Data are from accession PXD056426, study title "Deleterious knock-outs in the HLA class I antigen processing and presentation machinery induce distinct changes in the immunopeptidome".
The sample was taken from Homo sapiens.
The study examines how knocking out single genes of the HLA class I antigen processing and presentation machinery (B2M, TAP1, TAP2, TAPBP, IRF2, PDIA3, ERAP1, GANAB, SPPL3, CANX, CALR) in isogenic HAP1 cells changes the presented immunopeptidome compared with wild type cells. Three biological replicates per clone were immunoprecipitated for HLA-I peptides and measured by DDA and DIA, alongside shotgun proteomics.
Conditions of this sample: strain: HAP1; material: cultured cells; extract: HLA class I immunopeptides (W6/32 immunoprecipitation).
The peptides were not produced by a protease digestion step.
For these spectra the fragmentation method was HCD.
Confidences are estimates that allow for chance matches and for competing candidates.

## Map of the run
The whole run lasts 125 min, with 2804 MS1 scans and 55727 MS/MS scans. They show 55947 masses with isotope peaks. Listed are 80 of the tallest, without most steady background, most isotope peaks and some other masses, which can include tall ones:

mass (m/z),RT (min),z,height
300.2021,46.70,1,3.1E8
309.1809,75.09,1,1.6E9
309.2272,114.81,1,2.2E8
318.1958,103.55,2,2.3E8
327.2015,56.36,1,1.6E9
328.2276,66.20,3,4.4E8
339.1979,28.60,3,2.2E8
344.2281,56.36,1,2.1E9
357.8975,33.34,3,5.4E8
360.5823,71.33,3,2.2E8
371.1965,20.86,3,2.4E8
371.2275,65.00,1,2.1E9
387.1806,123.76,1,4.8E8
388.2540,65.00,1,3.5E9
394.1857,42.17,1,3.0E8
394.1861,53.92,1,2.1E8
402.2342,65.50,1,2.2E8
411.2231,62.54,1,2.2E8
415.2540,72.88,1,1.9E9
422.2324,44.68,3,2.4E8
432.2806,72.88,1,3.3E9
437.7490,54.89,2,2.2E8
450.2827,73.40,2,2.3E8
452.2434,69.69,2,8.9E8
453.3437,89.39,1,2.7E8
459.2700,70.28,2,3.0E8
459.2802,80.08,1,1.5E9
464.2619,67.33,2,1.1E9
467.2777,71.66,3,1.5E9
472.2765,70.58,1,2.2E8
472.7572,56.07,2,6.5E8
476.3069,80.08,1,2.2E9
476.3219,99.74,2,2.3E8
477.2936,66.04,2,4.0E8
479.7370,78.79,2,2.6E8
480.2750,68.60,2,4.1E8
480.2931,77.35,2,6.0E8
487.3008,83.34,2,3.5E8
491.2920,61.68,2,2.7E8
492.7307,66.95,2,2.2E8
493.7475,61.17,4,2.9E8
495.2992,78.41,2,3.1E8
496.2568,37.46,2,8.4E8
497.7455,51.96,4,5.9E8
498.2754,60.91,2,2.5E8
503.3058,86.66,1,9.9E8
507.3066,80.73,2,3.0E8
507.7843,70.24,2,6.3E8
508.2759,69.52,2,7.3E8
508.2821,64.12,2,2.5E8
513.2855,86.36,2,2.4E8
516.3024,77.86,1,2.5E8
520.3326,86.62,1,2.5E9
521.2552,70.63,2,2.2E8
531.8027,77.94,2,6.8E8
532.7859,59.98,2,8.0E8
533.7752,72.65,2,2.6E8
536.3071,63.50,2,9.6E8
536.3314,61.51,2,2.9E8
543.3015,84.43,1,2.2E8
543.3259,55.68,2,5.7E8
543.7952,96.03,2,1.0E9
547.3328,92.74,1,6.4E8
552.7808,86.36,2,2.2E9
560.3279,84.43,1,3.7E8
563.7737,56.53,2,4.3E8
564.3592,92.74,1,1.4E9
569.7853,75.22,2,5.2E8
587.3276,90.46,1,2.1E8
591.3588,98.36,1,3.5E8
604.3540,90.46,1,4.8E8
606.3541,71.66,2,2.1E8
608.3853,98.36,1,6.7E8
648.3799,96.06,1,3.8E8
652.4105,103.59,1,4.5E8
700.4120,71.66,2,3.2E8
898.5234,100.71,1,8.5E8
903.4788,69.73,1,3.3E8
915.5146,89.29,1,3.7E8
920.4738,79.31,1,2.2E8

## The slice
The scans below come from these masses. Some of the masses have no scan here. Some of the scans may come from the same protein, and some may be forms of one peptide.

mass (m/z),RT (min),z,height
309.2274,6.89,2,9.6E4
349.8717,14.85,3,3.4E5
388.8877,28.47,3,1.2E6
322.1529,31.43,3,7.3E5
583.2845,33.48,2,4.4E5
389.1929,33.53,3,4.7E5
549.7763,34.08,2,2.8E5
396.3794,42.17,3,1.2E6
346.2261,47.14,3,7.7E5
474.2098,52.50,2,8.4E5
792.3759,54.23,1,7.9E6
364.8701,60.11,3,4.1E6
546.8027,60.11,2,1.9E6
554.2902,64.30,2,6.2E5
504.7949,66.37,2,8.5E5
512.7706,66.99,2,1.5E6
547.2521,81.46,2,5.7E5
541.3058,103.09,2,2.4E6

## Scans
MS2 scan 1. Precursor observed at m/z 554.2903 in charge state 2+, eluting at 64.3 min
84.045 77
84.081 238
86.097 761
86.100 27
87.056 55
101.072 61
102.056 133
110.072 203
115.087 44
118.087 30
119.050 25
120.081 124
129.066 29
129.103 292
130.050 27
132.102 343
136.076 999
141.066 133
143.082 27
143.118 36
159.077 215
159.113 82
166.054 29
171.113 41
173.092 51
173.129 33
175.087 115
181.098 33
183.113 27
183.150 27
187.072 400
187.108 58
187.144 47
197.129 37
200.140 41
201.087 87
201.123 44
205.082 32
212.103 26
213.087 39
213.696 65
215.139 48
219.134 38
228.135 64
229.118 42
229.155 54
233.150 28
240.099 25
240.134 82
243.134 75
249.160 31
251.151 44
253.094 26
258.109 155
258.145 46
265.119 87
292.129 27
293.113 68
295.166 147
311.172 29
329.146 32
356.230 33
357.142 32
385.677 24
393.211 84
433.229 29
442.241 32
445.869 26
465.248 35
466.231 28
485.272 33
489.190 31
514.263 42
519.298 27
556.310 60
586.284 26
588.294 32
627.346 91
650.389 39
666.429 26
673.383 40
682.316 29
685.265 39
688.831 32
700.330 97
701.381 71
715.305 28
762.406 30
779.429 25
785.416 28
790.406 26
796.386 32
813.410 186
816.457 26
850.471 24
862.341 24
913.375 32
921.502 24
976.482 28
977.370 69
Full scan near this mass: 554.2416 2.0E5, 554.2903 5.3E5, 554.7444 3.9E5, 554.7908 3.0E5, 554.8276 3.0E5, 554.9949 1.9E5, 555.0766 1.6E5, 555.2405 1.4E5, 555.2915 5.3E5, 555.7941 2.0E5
Best hit: GEAAEKNLYL
Assignment confidence: confident
Source protein: Neurofibromin (NF1, P21359)
Assignments:
imm(E-H2O)	84.045
imm(K-NH3)	84.081
imm(L/I)	86.097
imm(N)	87.056
imm(E)	102.056
int. AA-CO	115.087
y1	132.102
imm(Y)	136.076
int. AA	143.082
a2	159.077
int. EA-CO	173.092
b2	187.072
int. NL-CO	200.140
int. EA	201.087
int. NL	228.135
b3-H2O	240.099
int. EK-H2O	240.134
b3	258.109
int. EK	258.145
y2	295.166
b4	329.146
int. KNL	356.230
int. EKNL	485.272
int. KNLY	519.298
b6	586.284
y5	650.389
b7-H2O	682.316
b7	700.330
y6-NH3	762.406
y6	779.429
a8	785.416
b8-NH3	796.386
b8	813.410
y7	850.471
y8	921.502
b9	976.482

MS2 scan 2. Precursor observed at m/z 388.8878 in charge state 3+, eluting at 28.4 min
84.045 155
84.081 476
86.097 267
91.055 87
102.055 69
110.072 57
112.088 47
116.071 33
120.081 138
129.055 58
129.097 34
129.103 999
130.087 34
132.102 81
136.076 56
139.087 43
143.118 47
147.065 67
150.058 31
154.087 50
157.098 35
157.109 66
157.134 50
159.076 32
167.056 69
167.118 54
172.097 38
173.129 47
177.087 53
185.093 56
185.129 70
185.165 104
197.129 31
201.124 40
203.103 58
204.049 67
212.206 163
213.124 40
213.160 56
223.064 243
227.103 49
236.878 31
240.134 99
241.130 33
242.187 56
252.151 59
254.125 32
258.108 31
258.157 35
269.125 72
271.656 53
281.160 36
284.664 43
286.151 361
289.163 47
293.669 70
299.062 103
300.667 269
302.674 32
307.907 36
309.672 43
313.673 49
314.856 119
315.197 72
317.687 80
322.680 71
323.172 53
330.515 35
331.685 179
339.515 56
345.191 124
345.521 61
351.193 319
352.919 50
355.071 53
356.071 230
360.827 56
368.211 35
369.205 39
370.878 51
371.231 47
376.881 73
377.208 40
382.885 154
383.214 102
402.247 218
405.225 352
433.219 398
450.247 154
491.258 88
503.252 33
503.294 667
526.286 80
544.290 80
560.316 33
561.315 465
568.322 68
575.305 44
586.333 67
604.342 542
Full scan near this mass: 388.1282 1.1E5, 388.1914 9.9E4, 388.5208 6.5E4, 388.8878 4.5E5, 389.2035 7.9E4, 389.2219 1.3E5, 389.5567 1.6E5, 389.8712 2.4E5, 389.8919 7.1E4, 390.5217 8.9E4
Best hit: REFKTTNRL
Assignment confidence: confident
Source protein: SWI/SNF-related matrix-associated actin-dependent regulator of chromatin subfamily A member 5 (SMARCA5, O60264)
Assignments:
imm(E-H2O)	84.045
imm(K-NH3)	84.081
imm(L/I)	86.097
imm(E)	102.055
imm(R-NH3)	112.088
imm(F)	120.081
y1	132.102
int. TT-H2O	185.093
int. TT	203.103
y4++	252.151
a2	258.157
b2-NH3	269.125
b4++	281.160
b2	286.151
y5-H2O++	293.669
y5++	302.674
b5-H2O++	322.680
b5-NH3++	323.172
b5++	331.685
p-H2O+++	382.885
p-NH3+++	383.214
y3	402.247
a3	405.225
b3	433.219
y4	503.294
b4-NH3	544.290
b4	561.315
y5-H2O	586.333
y5	604.342

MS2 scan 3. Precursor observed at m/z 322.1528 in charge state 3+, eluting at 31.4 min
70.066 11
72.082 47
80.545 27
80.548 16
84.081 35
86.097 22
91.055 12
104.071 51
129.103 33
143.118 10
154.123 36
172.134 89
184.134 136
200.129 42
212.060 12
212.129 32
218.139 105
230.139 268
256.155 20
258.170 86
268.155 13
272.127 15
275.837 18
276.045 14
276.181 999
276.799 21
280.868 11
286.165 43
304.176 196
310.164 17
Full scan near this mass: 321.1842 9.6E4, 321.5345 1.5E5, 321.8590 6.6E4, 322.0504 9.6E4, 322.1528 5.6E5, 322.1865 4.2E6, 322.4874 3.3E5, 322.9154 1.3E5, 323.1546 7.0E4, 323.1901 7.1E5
Best hit: no reliable match

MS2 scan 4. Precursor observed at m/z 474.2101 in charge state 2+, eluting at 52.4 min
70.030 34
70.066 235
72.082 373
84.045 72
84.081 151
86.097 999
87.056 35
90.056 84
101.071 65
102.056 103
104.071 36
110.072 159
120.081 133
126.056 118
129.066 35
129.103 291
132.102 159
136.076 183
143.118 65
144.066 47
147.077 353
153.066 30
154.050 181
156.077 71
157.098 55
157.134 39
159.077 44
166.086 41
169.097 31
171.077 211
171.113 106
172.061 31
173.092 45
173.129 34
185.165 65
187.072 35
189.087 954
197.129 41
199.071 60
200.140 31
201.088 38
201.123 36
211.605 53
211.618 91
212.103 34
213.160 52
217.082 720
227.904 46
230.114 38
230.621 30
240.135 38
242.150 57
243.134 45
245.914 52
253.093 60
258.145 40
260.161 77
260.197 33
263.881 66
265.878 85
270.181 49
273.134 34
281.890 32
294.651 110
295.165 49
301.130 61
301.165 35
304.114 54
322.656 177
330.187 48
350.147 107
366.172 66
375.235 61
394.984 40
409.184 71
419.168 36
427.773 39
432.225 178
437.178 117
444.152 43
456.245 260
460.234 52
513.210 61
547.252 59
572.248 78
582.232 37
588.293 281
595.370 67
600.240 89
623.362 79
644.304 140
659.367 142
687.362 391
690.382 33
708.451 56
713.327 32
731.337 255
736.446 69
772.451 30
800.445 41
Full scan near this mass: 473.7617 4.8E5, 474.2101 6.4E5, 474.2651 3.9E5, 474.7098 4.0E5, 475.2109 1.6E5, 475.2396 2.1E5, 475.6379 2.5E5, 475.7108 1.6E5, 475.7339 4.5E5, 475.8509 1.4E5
Best hit: SESPDHYL
Assignment confidence: confident
Source protein: Fatty acid synthase (FASN, P49327)
Assignments:
imm(P)	70.066
imm(E-H2O)	84.045
imm(L/I)	86.097
imm(E)	102.056
imm(H)	110.072
y1	132.102
imm(Y)	136.076
a2	189.087
b2-H2O	199.071
b2	217.082
int. DH	253.093
int. HY-CO	273.134
y2	295.165
int. HY	301.130
b3	304.114
y5++	322.656
int. PDH	350.147
y6++	366.172
y3	432.225
int. SPDH	437.178
int. PDHY	513.210
y4	547.252
y5	644.304
y6-H2O	713.327
y6	731.337

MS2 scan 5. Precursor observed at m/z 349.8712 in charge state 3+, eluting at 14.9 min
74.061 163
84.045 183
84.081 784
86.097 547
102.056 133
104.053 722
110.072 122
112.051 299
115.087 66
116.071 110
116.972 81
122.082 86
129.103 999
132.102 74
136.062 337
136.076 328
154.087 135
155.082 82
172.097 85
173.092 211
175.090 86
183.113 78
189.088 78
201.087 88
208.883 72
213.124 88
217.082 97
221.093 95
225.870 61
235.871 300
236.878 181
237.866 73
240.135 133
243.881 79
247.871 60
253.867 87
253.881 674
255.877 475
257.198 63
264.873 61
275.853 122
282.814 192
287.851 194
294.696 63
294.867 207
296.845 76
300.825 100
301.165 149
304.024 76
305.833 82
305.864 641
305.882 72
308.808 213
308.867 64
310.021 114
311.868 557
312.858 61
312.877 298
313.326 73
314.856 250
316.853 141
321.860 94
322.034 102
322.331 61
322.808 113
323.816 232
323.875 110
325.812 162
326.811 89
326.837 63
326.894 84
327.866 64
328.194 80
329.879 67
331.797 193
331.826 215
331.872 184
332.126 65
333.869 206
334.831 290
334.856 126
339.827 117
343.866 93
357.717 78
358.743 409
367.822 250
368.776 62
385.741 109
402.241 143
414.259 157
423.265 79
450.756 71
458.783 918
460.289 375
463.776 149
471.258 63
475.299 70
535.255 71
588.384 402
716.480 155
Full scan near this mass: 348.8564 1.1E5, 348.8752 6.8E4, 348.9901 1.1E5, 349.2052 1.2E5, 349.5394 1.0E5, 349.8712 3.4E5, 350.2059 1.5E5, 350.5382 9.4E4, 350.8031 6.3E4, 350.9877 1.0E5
Best hit: MAEKKTRAL
Assignment confidence: confident
Source protein: Protein timeless homolog (TIMELESS, Q9UNS1)
Assignments:
imm(T)	74.061
imm(E-H2O)	84.045
imm(K-NH3)	84.081
imm(L/I)	86.097
imm(E)	102.056
imm(M)	104.053
y1	132.102
a2	175.090
y5++	294.696
b3	332.126
p-H2O+++	343.866
y6++	358.743
y7-H2O++	414.259
y7++	423.265
y8++	458.783
y4	460.289
y5	588.384
y6	716.480

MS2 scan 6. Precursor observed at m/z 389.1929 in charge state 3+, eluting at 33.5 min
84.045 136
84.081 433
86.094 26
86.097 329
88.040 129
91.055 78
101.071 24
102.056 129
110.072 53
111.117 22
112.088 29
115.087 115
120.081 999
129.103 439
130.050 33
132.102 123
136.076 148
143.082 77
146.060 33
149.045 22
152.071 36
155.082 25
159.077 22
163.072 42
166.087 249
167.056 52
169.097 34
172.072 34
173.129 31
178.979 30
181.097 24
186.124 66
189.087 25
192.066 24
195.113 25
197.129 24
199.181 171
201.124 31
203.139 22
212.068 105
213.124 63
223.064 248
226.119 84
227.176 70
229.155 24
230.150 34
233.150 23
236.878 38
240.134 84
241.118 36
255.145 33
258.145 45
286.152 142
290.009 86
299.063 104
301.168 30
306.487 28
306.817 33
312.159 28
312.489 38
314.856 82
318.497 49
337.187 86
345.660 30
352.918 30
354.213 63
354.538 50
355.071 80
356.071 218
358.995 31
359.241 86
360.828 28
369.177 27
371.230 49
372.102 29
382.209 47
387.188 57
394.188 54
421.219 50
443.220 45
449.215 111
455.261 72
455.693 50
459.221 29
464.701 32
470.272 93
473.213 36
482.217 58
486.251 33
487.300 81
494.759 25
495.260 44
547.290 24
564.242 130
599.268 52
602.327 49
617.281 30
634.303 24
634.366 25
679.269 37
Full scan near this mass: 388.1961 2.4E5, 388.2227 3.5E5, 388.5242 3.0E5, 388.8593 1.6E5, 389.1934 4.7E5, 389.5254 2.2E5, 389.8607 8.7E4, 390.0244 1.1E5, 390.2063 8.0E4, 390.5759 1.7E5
Best hit: REYDDQRAL
Assignment confidence: confident
Source protein: Nucleotidyltransferase MB21D2 (MB21D2, Q8IYB1)
Assignments:
imm(E-H2O)	84.045
imm(L/I)	86.097
imm(D)	88.040
imm(Q)	101.071
imm(E)	102.056
imm(R-NH3)	112.088
y1	132.102
imm(Y)	136.076
y2	203.139
b2	286.152
y3	359.241
a3	421.219
b3	449.215
y4-NH3	470.272
b7-H2O++	473.213
b7++	482.217
y4	487.300
b4	564.242
y5	602.327
b5	679.269

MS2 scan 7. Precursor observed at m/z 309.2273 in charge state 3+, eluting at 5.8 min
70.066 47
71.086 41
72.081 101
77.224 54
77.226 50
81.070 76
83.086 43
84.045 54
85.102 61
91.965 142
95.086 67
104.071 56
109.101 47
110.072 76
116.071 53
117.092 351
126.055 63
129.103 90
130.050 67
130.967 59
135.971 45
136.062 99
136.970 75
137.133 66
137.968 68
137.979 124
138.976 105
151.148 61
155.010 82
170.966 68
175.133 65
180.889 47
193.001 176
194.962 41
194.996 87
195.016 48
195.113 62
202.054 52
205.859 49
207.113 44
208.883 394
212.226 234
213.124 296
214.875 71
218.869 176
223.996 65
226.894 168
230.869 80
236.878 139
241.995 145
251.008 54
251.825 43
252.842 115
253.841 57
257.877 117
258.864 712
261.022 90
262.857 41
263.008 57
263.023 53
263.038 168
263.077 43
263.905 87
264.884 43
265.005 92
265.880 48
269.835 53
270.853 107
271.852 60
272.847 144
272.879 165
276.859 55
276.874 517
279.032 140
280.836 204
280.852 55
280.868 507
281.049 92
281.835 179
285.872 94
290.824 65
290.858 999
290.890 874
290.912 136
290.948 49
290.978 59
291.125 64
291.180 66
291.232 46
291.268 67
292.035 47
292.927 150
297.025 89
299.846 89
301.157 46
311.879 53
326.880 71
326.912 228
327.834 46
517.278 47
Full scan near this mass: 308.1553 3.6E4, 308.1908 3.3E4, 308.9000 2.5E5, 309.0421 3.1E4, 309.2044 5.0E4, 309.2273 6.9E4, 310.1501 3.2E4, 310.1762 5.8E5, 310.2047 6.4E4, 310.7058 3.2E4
Best hit: none found

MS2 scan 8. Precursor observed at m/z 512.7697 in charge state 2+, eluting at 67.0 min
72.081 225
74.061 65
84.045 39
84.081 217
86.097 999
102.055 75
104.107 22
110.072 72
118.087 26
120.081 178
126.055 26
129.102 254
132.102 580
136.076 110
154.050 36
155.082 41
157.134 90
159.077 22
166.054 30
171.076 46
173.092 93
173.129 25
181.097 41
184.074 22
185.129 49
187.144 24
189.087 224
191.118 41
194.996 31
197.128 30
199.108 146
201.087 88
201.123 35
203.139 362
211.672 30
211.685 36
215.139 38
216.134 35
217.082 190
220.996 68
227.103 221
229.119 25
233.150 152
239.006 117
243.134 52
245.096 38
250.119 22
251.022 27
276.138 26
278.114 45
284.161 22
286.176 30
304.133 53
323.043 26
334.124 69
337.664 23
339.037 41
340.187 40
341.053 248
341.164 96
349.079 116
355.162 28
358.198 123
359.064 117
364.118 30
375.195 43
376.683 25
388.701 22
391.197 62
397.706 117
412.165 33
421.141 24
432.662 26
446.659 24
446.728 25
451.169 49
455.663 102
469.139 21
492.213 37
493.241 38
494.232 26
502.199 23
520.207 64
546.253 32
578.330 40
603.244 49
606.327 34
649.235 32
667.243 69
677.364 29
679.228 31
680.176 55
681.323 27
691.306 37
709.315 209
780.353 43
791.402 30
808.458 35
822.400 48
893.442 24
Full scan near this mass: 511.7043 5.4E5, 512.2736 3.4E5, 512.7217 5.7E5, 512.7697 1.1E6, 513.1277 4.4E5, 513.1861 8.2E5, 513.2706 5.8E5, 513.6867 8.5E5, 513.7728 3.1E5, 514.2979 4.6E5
Best hit: SESKNYIAL
Assignment confidence: fairly confident
Source protein: Wolframin (WFS1, O76024)
Assignments:
imm(E-H2O)	84.045
imm(K-NH3)	84.081
imm(L/I)	86.097
imm(E)	102.055
y1	132.102
imm(Y)	136.076
y2-H2O	185.129
a2	189.087
y2	203.139
b2	217.082
b6++	355.162
int. NYI	391.197
int. SKNY	493.241
b5	546.253
a6	681.323
b6-H2O	691.306
b6	709.315
y7	808.458
b7	822.400
b8	893.442

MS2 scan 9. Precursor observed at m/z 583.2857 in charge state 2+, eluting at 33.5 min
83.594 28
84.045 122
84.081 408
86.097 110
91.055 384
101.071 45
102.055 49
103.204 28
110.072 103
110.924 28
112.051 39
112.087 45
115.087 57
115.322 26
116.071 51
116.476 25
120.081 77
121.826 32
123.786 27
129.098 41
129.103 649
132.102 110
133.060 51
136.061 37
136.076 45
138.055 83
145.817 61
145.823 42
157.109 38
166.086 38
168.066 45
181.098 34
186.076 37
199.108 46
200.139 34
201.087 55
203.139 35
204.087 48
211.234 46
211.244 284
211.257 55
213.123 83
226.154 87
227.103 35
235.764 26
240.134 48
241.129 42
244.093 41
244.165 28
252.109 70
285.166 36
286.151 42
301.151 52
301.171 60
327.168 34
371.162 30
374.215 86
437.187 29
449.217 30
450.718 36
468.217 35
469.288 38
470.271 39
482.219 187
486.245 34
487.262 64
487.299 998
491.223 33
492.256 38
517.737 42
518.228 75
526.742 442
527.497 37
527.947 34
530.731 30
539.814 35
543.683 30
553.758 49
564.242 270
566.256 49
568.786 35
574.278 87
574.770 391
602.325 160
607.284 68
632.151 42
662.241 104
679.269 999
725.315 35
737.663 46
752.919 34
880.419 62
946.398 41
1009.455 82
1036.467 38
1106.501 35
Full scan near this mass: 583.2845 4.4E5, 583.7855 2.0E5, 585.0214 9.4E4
Same neutral mass as scan 6, at another charge and at about the same time. The peaks in common include that scan's b3, b4, b5, b7++, y1, y2, y4 and y5.
Best hit: REYDDQRAL
Assignment confidence: confident
Source protein: Nucleotidyltransferase MB21D2 (MB21D2, Q8IYB1)
Assignments:
imm(E-H2O)	84.045
imm(L/I)	86.097
imm(Q)	101.071
imm(E)	102.055
imm(R-NH3)	112.087
y1	132.102
imm(Y)	136.076
y2	203.139
int. DQ	244.093
int. QR	285.166
b2	286.151
b3	449.217
y4-H2O	469.288
y4-NH3	470.271
b7++	482.219
y4	487.299
b8++	517.737
b4	564.242
p-H2O++	574.278
p-NH3++	574.770
y5	602.325
b5-NH3	662.241
b5	679.269
y7	880.419
b7-NH3	946.398
y8	1009.455

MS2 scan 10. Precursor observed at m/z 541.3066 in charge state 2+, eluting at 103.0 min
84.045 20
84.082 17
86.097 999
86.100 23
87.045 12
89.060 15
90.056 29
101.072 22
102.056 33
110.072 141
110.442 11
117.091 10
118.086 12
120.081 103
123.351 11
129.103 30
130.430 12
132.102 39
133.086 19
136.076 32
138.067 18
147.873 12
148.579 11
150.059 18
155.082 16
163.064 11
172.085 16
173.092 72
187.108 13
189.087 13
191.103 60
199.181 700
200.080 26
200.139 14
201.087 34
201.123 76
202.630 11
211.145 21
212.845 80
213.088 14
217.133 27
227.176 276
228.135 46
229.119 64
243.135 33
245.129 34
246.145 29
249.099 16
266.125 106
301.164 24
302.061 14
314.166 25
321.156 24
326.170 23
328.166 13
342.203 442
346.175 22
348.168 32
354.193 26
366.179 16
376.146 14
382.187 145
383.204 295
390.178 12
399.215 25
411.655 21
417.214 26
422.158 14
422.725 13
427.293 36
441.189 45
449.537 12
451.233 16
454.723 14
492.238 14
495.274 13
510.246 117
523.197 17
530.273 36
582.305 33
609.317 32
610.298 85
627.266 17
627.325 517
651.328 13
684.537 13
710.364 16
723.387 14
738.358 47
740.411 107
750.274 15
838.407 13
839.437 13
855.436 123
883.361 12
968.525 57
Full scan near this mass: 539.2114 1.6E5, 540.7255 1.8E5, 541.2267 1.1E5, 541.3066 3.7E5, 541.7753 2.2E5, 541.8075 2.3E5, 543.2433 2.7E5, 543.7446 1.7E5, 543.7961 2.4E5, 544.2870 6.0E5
Best hit: ILDIPFHQV
Assignment confidence: confident
Source protein: Mitochondrial tRNA-specific 2-thiouridylase 1 (TRMU, O75648)
Assignments:
imm(Q-NH3)	84.045
imm(L/I)	86.097
imm(Q)	101.072
imm(H)	110.072
y1	118.086
imm(F)	120.081
a2	199.181
int. IP	211.145
int. PF-CO	217.133
b2	227.176
y2-H2O	228.135
y2-NH3	229.119
int. PF	245.129
y2	246.145
int. HQ	266.125
y5++	314.166
int. DIP	326.170
b3	342.203
y3-NH3	366.179
int. PFH	382.187
y3	383.204
int. IPFH	495.274
int. PFHQ	510.246
y4	530.273
y5-NH3	610.298
y5	627.325
y6-NH3	723.387
y6	740.411
y7-NH3	838.407
y7	855.436
y8	968.525

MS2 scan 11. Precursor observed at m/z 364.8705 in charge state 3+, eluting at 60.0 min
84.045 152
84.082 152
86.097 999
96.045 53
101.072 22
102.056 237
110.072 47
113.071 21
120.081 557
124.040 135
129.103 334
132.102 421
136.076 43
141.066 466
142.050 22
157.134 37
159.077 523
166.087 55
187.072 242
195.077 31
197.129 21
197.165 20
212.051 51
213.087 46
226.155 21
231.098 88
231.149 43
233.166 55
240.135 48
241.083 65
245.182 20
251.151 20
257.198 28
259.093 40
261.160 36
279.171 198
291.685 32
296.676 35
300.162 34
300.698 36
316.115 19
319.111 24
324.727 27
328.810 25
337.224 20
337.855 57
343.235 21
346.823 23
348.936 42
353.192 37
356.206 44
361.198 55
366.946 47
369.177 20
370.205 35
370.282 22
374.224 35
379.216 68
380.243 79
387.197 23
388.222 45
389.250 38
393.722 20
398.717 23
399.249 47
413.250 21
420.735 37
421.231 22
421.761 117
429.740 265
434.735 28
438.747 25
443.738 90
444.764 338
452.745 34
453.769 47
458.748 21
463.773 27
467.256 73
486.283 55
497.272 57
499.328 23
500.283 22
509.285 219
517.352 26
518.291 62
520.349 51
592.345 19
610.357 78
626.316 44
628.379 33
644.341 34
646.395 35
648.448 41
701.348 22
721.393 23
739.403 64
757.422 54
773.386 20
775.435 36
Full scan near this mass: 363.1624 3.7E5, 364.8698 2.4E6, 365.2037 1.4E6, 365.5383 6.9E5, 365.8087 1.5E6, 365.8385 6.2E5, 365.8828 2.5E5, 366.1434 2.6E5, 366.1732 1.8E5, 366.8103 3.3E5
Best hit: GEEEKKIFL
Assignment confidence: confident
Source protein: Phosphatidylinositol 5-phosphate 4-kinase type-2 gamma (PIP4K2C, Q8TBX8)
Assignments:
imm(E-H2O)	84.045
imm(K-NH3)	84.082
imm(L/I)	86.097
imm(E)	102.056
imm(F)	120.081
y1	132.102
a2	159.077
b2	187.072
int. EE-CO	231.098
int. EE-H2O	241.083
int. KK	257.198
int. EE	259.093
y2-H2O	261.160
y2	279.171
b3	316.115
y5++	324.727
int. KKI	370.282
y6-H2O++	380.243
y6++	389.250
b7-H2O++	398.717
y7-H2O++	444.764
y7++	453.769
int. EKKI	499.328
y8-H2O++	509.285
int. KKIF	517.352
y8++	518.291
y4	520.349
y5	648.448
b6	701.348

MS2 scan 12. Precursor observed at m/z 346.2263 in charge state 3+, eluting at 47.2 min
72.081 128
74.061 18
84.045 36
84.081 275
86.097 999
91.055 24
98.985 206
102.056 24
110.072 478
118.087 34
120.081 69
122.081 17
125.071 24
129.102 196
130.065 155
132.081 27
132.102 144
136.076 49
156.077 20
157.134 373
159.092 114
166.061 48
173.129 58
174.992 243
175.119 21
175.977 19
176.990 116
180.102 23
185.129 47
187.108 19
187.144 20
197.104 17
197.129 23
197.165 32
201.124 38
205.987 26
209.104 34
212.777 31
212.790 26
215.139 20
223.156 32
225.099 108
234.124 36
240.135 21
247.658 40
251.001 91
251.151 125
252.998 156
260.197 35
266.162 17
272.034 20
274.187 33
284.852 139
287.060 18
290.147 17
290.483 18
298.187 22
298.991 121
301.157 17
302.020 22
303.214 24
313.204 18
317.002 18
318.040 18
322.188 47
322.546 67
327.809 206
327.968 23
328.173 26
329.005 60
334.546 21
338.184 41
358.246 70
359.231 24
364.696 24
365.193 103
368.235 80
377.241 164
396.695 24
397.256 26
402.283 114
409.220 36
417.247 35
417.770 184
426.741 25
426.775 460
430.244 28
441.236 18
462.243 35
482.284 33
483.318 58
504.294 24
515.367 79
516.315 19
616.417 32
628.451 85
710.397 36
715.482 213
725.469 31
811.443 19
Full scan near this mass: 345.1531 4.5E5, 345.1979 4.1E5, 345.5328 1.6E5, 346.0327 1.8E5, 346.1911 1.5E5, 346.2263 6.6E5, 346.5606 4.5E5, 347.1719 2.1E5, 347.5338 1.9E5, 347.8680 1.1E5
Best hit: ALHSLLKRV
Assignment confidence: confident
Source protein: Protein virilizer homolog (VIRMA, Q69YN4)
Assignments:
imm(V)	72.081
imm(K-NH3)	84.081
imm(L/I)	86.097
imm(H)	110.072
y1	118.087
a2	157.134
int. SL-CO	173.129
b2	185.129
int. HS-CO	197.104
int. SL	201.124
int. LH-CO	223.156
int. HS	225.099
int. LH	251.151
y2	274.187
y7+++	284.852
b3	322.188
y8+++	322.546
int. LHS	338.184
y6++	358.246
y3	402.283
b4	409.220
y7-H2O++	417.770
y7++	426.775
y8++	483.318
b5-H2O	504.294
y4	515.367
y5	628.451
y6	715.482

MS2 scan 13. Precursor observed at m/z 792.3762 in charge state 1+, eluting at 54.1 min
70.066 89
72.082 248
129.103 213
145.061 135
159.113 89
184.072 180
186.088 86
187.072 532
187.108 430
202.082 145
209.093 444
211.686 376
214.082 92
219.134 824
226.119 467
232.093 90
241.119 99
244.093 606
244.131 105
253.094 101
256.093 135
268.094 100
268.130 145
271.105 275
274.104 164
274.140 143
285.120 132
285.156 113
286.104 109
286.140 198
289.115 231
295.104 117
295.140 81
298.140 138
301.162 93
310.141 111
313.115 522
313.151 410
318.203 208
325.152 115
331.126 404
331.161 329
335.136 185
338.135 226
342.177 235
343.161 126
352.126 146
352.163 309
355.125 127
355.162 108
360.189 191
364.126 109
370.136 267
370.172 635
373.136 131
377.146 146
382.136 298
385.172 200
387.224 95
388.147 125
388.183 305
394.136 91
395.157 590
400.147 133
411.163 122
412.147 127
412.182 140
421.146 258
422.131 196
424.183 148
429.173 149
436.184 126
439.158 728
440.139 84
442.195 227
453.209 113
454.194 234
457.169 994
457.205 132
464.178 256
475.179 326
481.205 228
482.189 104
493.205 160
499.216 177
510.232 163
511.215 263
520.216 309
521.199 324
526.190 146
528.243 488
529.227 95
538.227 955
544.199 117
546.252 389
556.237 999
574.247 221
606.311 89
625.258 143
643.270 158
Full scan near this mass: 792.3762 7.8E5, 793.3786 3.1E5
Best hit: GEGSGSVSL
Assignment confidence: confident
Source protein: Tumor necrosis factor ligand superfamily member 9 (TNFSF9, P41273)
Assignments:
imm(V)	72.082
int. GSG-H2O	184.072
b2	187.072
int. GSG	202.082
int. SGS-H2O	214.082
y2	219.134
int. GSV-H2O	226.119
int. SGS	232.093
b3	244.093
int. GSV	244.131
int. EGS-H2O	256.093
int. EGS	274.104
int. SVS	274.140
int. GSGS	289.115
b4-H2O	313.115
y3	318.203
b4	331.126
int. SGSV	331.161
b5-H2O	370.136
y4-H2O	387.224
b5	388.147
b6-H2O	457.169
b6	475.179
a7	546.252
b7-H2O	556.237
b7	574.247
y7	606.311
b8-H2O	643.270

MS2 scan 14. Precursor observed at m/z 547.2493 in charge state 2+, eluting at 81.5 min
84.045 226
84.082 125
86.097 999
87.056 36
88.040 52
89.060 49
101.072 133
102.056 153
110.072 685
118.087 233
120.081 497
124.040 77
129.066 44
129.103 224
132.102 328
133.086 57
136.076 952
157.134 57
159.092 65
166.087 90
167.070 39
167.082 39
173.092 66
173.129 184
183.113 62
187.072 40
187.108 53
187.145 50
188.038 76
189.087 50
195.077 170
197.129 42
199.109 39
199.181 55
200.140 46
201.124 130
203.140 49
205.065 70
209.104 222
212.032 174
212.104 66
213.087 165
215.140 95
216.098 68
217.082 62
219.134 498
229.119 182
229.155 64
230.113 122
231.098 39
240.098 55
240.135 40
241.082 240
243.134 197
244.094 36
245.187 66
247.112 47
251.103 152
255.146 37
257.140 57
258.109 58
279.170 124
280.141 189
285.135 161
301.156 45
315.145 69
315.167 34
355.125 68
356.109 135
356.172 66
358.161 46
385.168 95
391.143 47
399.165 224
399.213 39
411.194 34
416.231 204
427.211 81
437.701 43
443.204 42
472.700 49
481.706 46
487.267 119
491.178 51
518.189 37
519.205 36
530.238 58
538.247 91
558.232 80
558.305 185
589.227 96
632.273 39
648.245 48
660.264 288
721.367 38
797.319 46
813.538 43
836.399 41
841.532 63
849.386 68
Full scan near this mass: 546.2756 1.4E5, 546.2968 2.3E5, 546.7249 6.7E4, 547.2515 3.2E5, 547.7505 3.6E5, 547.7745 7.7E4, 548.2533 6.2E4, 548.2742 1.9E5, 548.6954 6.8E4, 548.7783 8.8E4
Best hit: QEDYAAHFL
Assignment confidence: fairly confident
Source protein: Nucleotidyltransferase MB21D2 (MB21D2, Q8IYB1)
Assignments:
imm(E-H2O)	84.045
imm(L/I)	86.097
imm(D)	88.040
a1	101.072
imm(E)	102.056
imm(H)	110.072
imm(F)	120.081
y1	132.102
imm(Y)	136.076
int. AH	209.104
a2	230.113
b2-H2O	240.098
b2-NH3	241.082
int. HF-CO	257.140
b2	258.109
y2	279.170
int. AAH	280.141
int. HF	285.135
b3-H2O	355.125
b3-NH3	356.109
int. AHF	356.172
b7-H2O++	399.165
y3	416.231
int. AAHF	427.211
int. YAAH	443.204
b8-H2O++	472.700
b8++	481.706
y4	487.267
b4-H2O	518.189
p-H2O++	538.247
y5	558.305
b5-H2O	589.227
b6-H2O	660.264
y6	721.367
b7-H2O	797.319
y7	836.399

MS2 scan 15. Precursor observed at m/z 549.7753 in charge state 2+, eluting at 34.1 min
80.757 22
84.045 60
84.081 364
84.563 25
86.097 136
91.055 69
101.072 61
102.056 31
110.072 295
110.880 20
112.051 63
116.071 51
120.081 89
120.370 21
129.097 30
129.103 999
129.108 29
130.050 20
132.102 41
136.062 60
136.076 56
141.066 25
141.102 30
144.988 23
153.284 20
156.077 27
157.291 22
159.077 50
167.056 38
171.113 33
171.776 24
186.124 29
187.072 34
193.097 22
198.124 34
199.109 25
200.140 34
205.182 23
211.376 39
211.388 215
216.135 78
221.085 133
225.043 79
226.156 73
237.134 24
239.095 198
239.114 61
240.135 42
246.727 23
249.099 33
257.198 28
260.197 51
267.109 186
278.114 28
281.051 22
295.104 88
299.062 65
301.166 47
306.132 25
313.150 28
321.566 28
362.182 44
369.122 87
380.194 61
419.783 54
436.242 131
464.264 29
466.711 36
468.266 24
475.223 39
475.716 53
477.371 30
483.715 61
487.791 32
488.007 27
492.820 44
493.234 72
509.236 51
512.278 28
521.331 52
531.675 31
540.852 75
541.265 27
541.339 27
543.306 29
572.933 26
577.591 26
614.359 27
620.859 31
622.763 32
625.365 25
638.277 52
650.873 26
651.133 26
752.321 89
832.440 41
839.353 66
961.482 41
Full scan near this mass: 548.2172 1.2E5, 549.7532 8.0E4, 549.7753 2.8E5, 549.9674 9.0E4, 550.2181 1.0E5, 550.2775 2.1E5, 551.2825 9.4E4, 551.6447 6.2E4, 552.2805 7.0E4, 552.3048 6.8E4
Best hit: HELEENSKL
Assignment confidence: confident
Source protein: Zinc finger protein 891 (ZNF891, A8MT65)
Assignments:
imm(E-H2O)	84.045
imm(K-NH3)	84.081
imm(L/I)	86.097
imm(E)	102.056
imm(H)	110.072
y1	132.102
a2	239.114
b2-H2O	249.099
y2	260.197
b2	267.109
b3-H2O	362.182
b3	380.194
b8-H2O++	475.223
b8-NH3++	475.716
b4	509.236
p-NH3++	541.265
b5	638.277
b6	752.321
y7	832.440
b7	839.353
y8	961.482

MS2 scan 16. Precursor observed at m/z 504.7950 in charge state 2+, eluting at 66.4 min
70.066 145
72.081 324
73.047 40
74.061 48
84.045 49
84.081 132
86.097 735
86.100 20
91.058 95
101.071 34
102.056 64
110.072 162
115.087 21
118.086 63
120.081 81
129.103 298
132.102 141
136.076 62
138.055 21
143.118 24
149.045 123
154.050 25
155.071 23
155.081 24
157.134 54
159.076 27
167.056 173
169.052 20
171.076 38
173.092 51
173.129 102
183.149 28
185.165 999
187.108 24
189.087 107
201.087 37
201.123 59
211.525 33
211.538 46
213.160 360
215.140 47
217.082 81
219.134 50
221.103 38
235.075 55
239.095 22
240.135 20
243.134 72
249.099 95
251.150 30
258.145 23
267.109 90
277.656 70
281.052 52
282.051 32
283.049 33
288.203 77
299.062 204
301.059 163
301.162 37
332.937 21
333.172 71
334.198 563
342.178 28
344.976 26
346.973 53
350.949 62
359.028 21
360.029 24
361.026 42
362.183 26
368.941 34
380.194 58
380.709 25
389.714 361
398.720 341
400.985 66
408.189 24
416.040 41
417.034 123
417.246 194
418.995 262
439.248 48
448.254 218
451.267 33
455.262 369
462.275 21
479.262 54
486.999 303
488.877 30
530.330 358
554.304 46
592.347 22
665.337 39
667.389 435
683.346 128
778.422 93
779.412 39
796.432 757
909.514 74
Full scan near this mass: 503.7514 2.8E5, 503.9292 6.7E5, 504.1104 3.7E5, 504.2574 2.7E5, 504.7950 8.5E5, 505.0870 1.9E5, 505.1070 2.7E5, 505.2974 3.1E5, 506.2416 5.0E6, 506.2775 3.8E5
Best hit: VIEHLERL
Assignment confidence: confident
Source protein: Glutamyl-tRNA(Gln) amidotransferase subunit C, mitochondrial (GATC, O43716)
Assignments:
imm(V)	72.081
imm(E-H2O)	84.045
imm(L/I)	86.097
imm(E)	102.056
imm(H)	110.072
y1	132.102
a2	185.165
b2	213.160
int. IE-CO	215.140
b4++	240.135
int. IE	243.134
int. EH-H2O	249.099
int. HL	251.150
int. EH	267.109
y2	288.203
y5++	334.198
int. IEH-H2O	362.183
int. IEH	380.194
y6-H2O++	389.714
y6++	398.720
y3	417.246
b7++	439.248
a4	451.267
y7++	455.262
b4	479.262
y4	530.330
b5	592.347
y5	667.389
y6-H2O	778.422
y6-NH3	779.412
y6	796.432
y7	909.514

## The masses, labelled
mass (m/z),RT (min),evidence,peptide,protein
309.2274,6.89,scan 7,unassigned,-
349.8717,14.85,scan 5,MAEKKTRAL,TIMELESS
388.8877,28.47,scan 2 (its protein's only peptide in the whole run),REFKTTNRL,SMARCA5 (rests on one peptide)
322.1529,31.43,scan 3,unassigned,-
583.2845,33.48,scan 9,REYDDQRAL,MB21D2
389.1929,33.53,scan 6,REYDDQRAL,MB21D2
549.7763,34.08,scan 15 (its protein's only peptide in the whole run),HELEENSKL,ZNF891 (rests on one peptide)
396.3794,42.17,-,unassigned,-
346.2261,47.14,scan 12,ALHSLLKRV,VIRMA
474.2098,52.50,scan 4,SESPDHYL,FASN
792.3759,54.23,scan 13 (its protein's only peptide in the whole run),GEGSGSVSL,TNFSF9 (rests on one peptide)
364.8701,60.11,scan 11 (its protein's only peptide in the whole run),GEEEKKIFL,PIP4K2C (rests on one peptide)
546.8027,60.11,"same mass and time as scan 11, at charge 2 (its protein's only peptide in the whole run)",GEEEKKIFL,PIP4K2C (rests on one peptide)
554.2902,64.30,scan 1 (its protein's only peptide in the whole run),GEAAEKNLYL,NF1 (rests on one peptide)
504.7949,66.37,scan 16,VIEHLERL,GATC
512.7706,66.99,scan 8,SESKNYIAL,WFS1
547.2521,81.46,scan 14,QEDYAAHFL,MB21D2
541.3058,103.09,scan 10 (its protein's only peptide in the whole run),ILDIPFHQV,TRMU (rests on one peptide)

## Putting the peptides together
- Scans 6, 9 and 14: 2 peptides of Nucleotidyltransferase MB21D2 (MB21D2, Q8IYB1). These scans cover residues 49-57 and 350-358 of its 491 residues.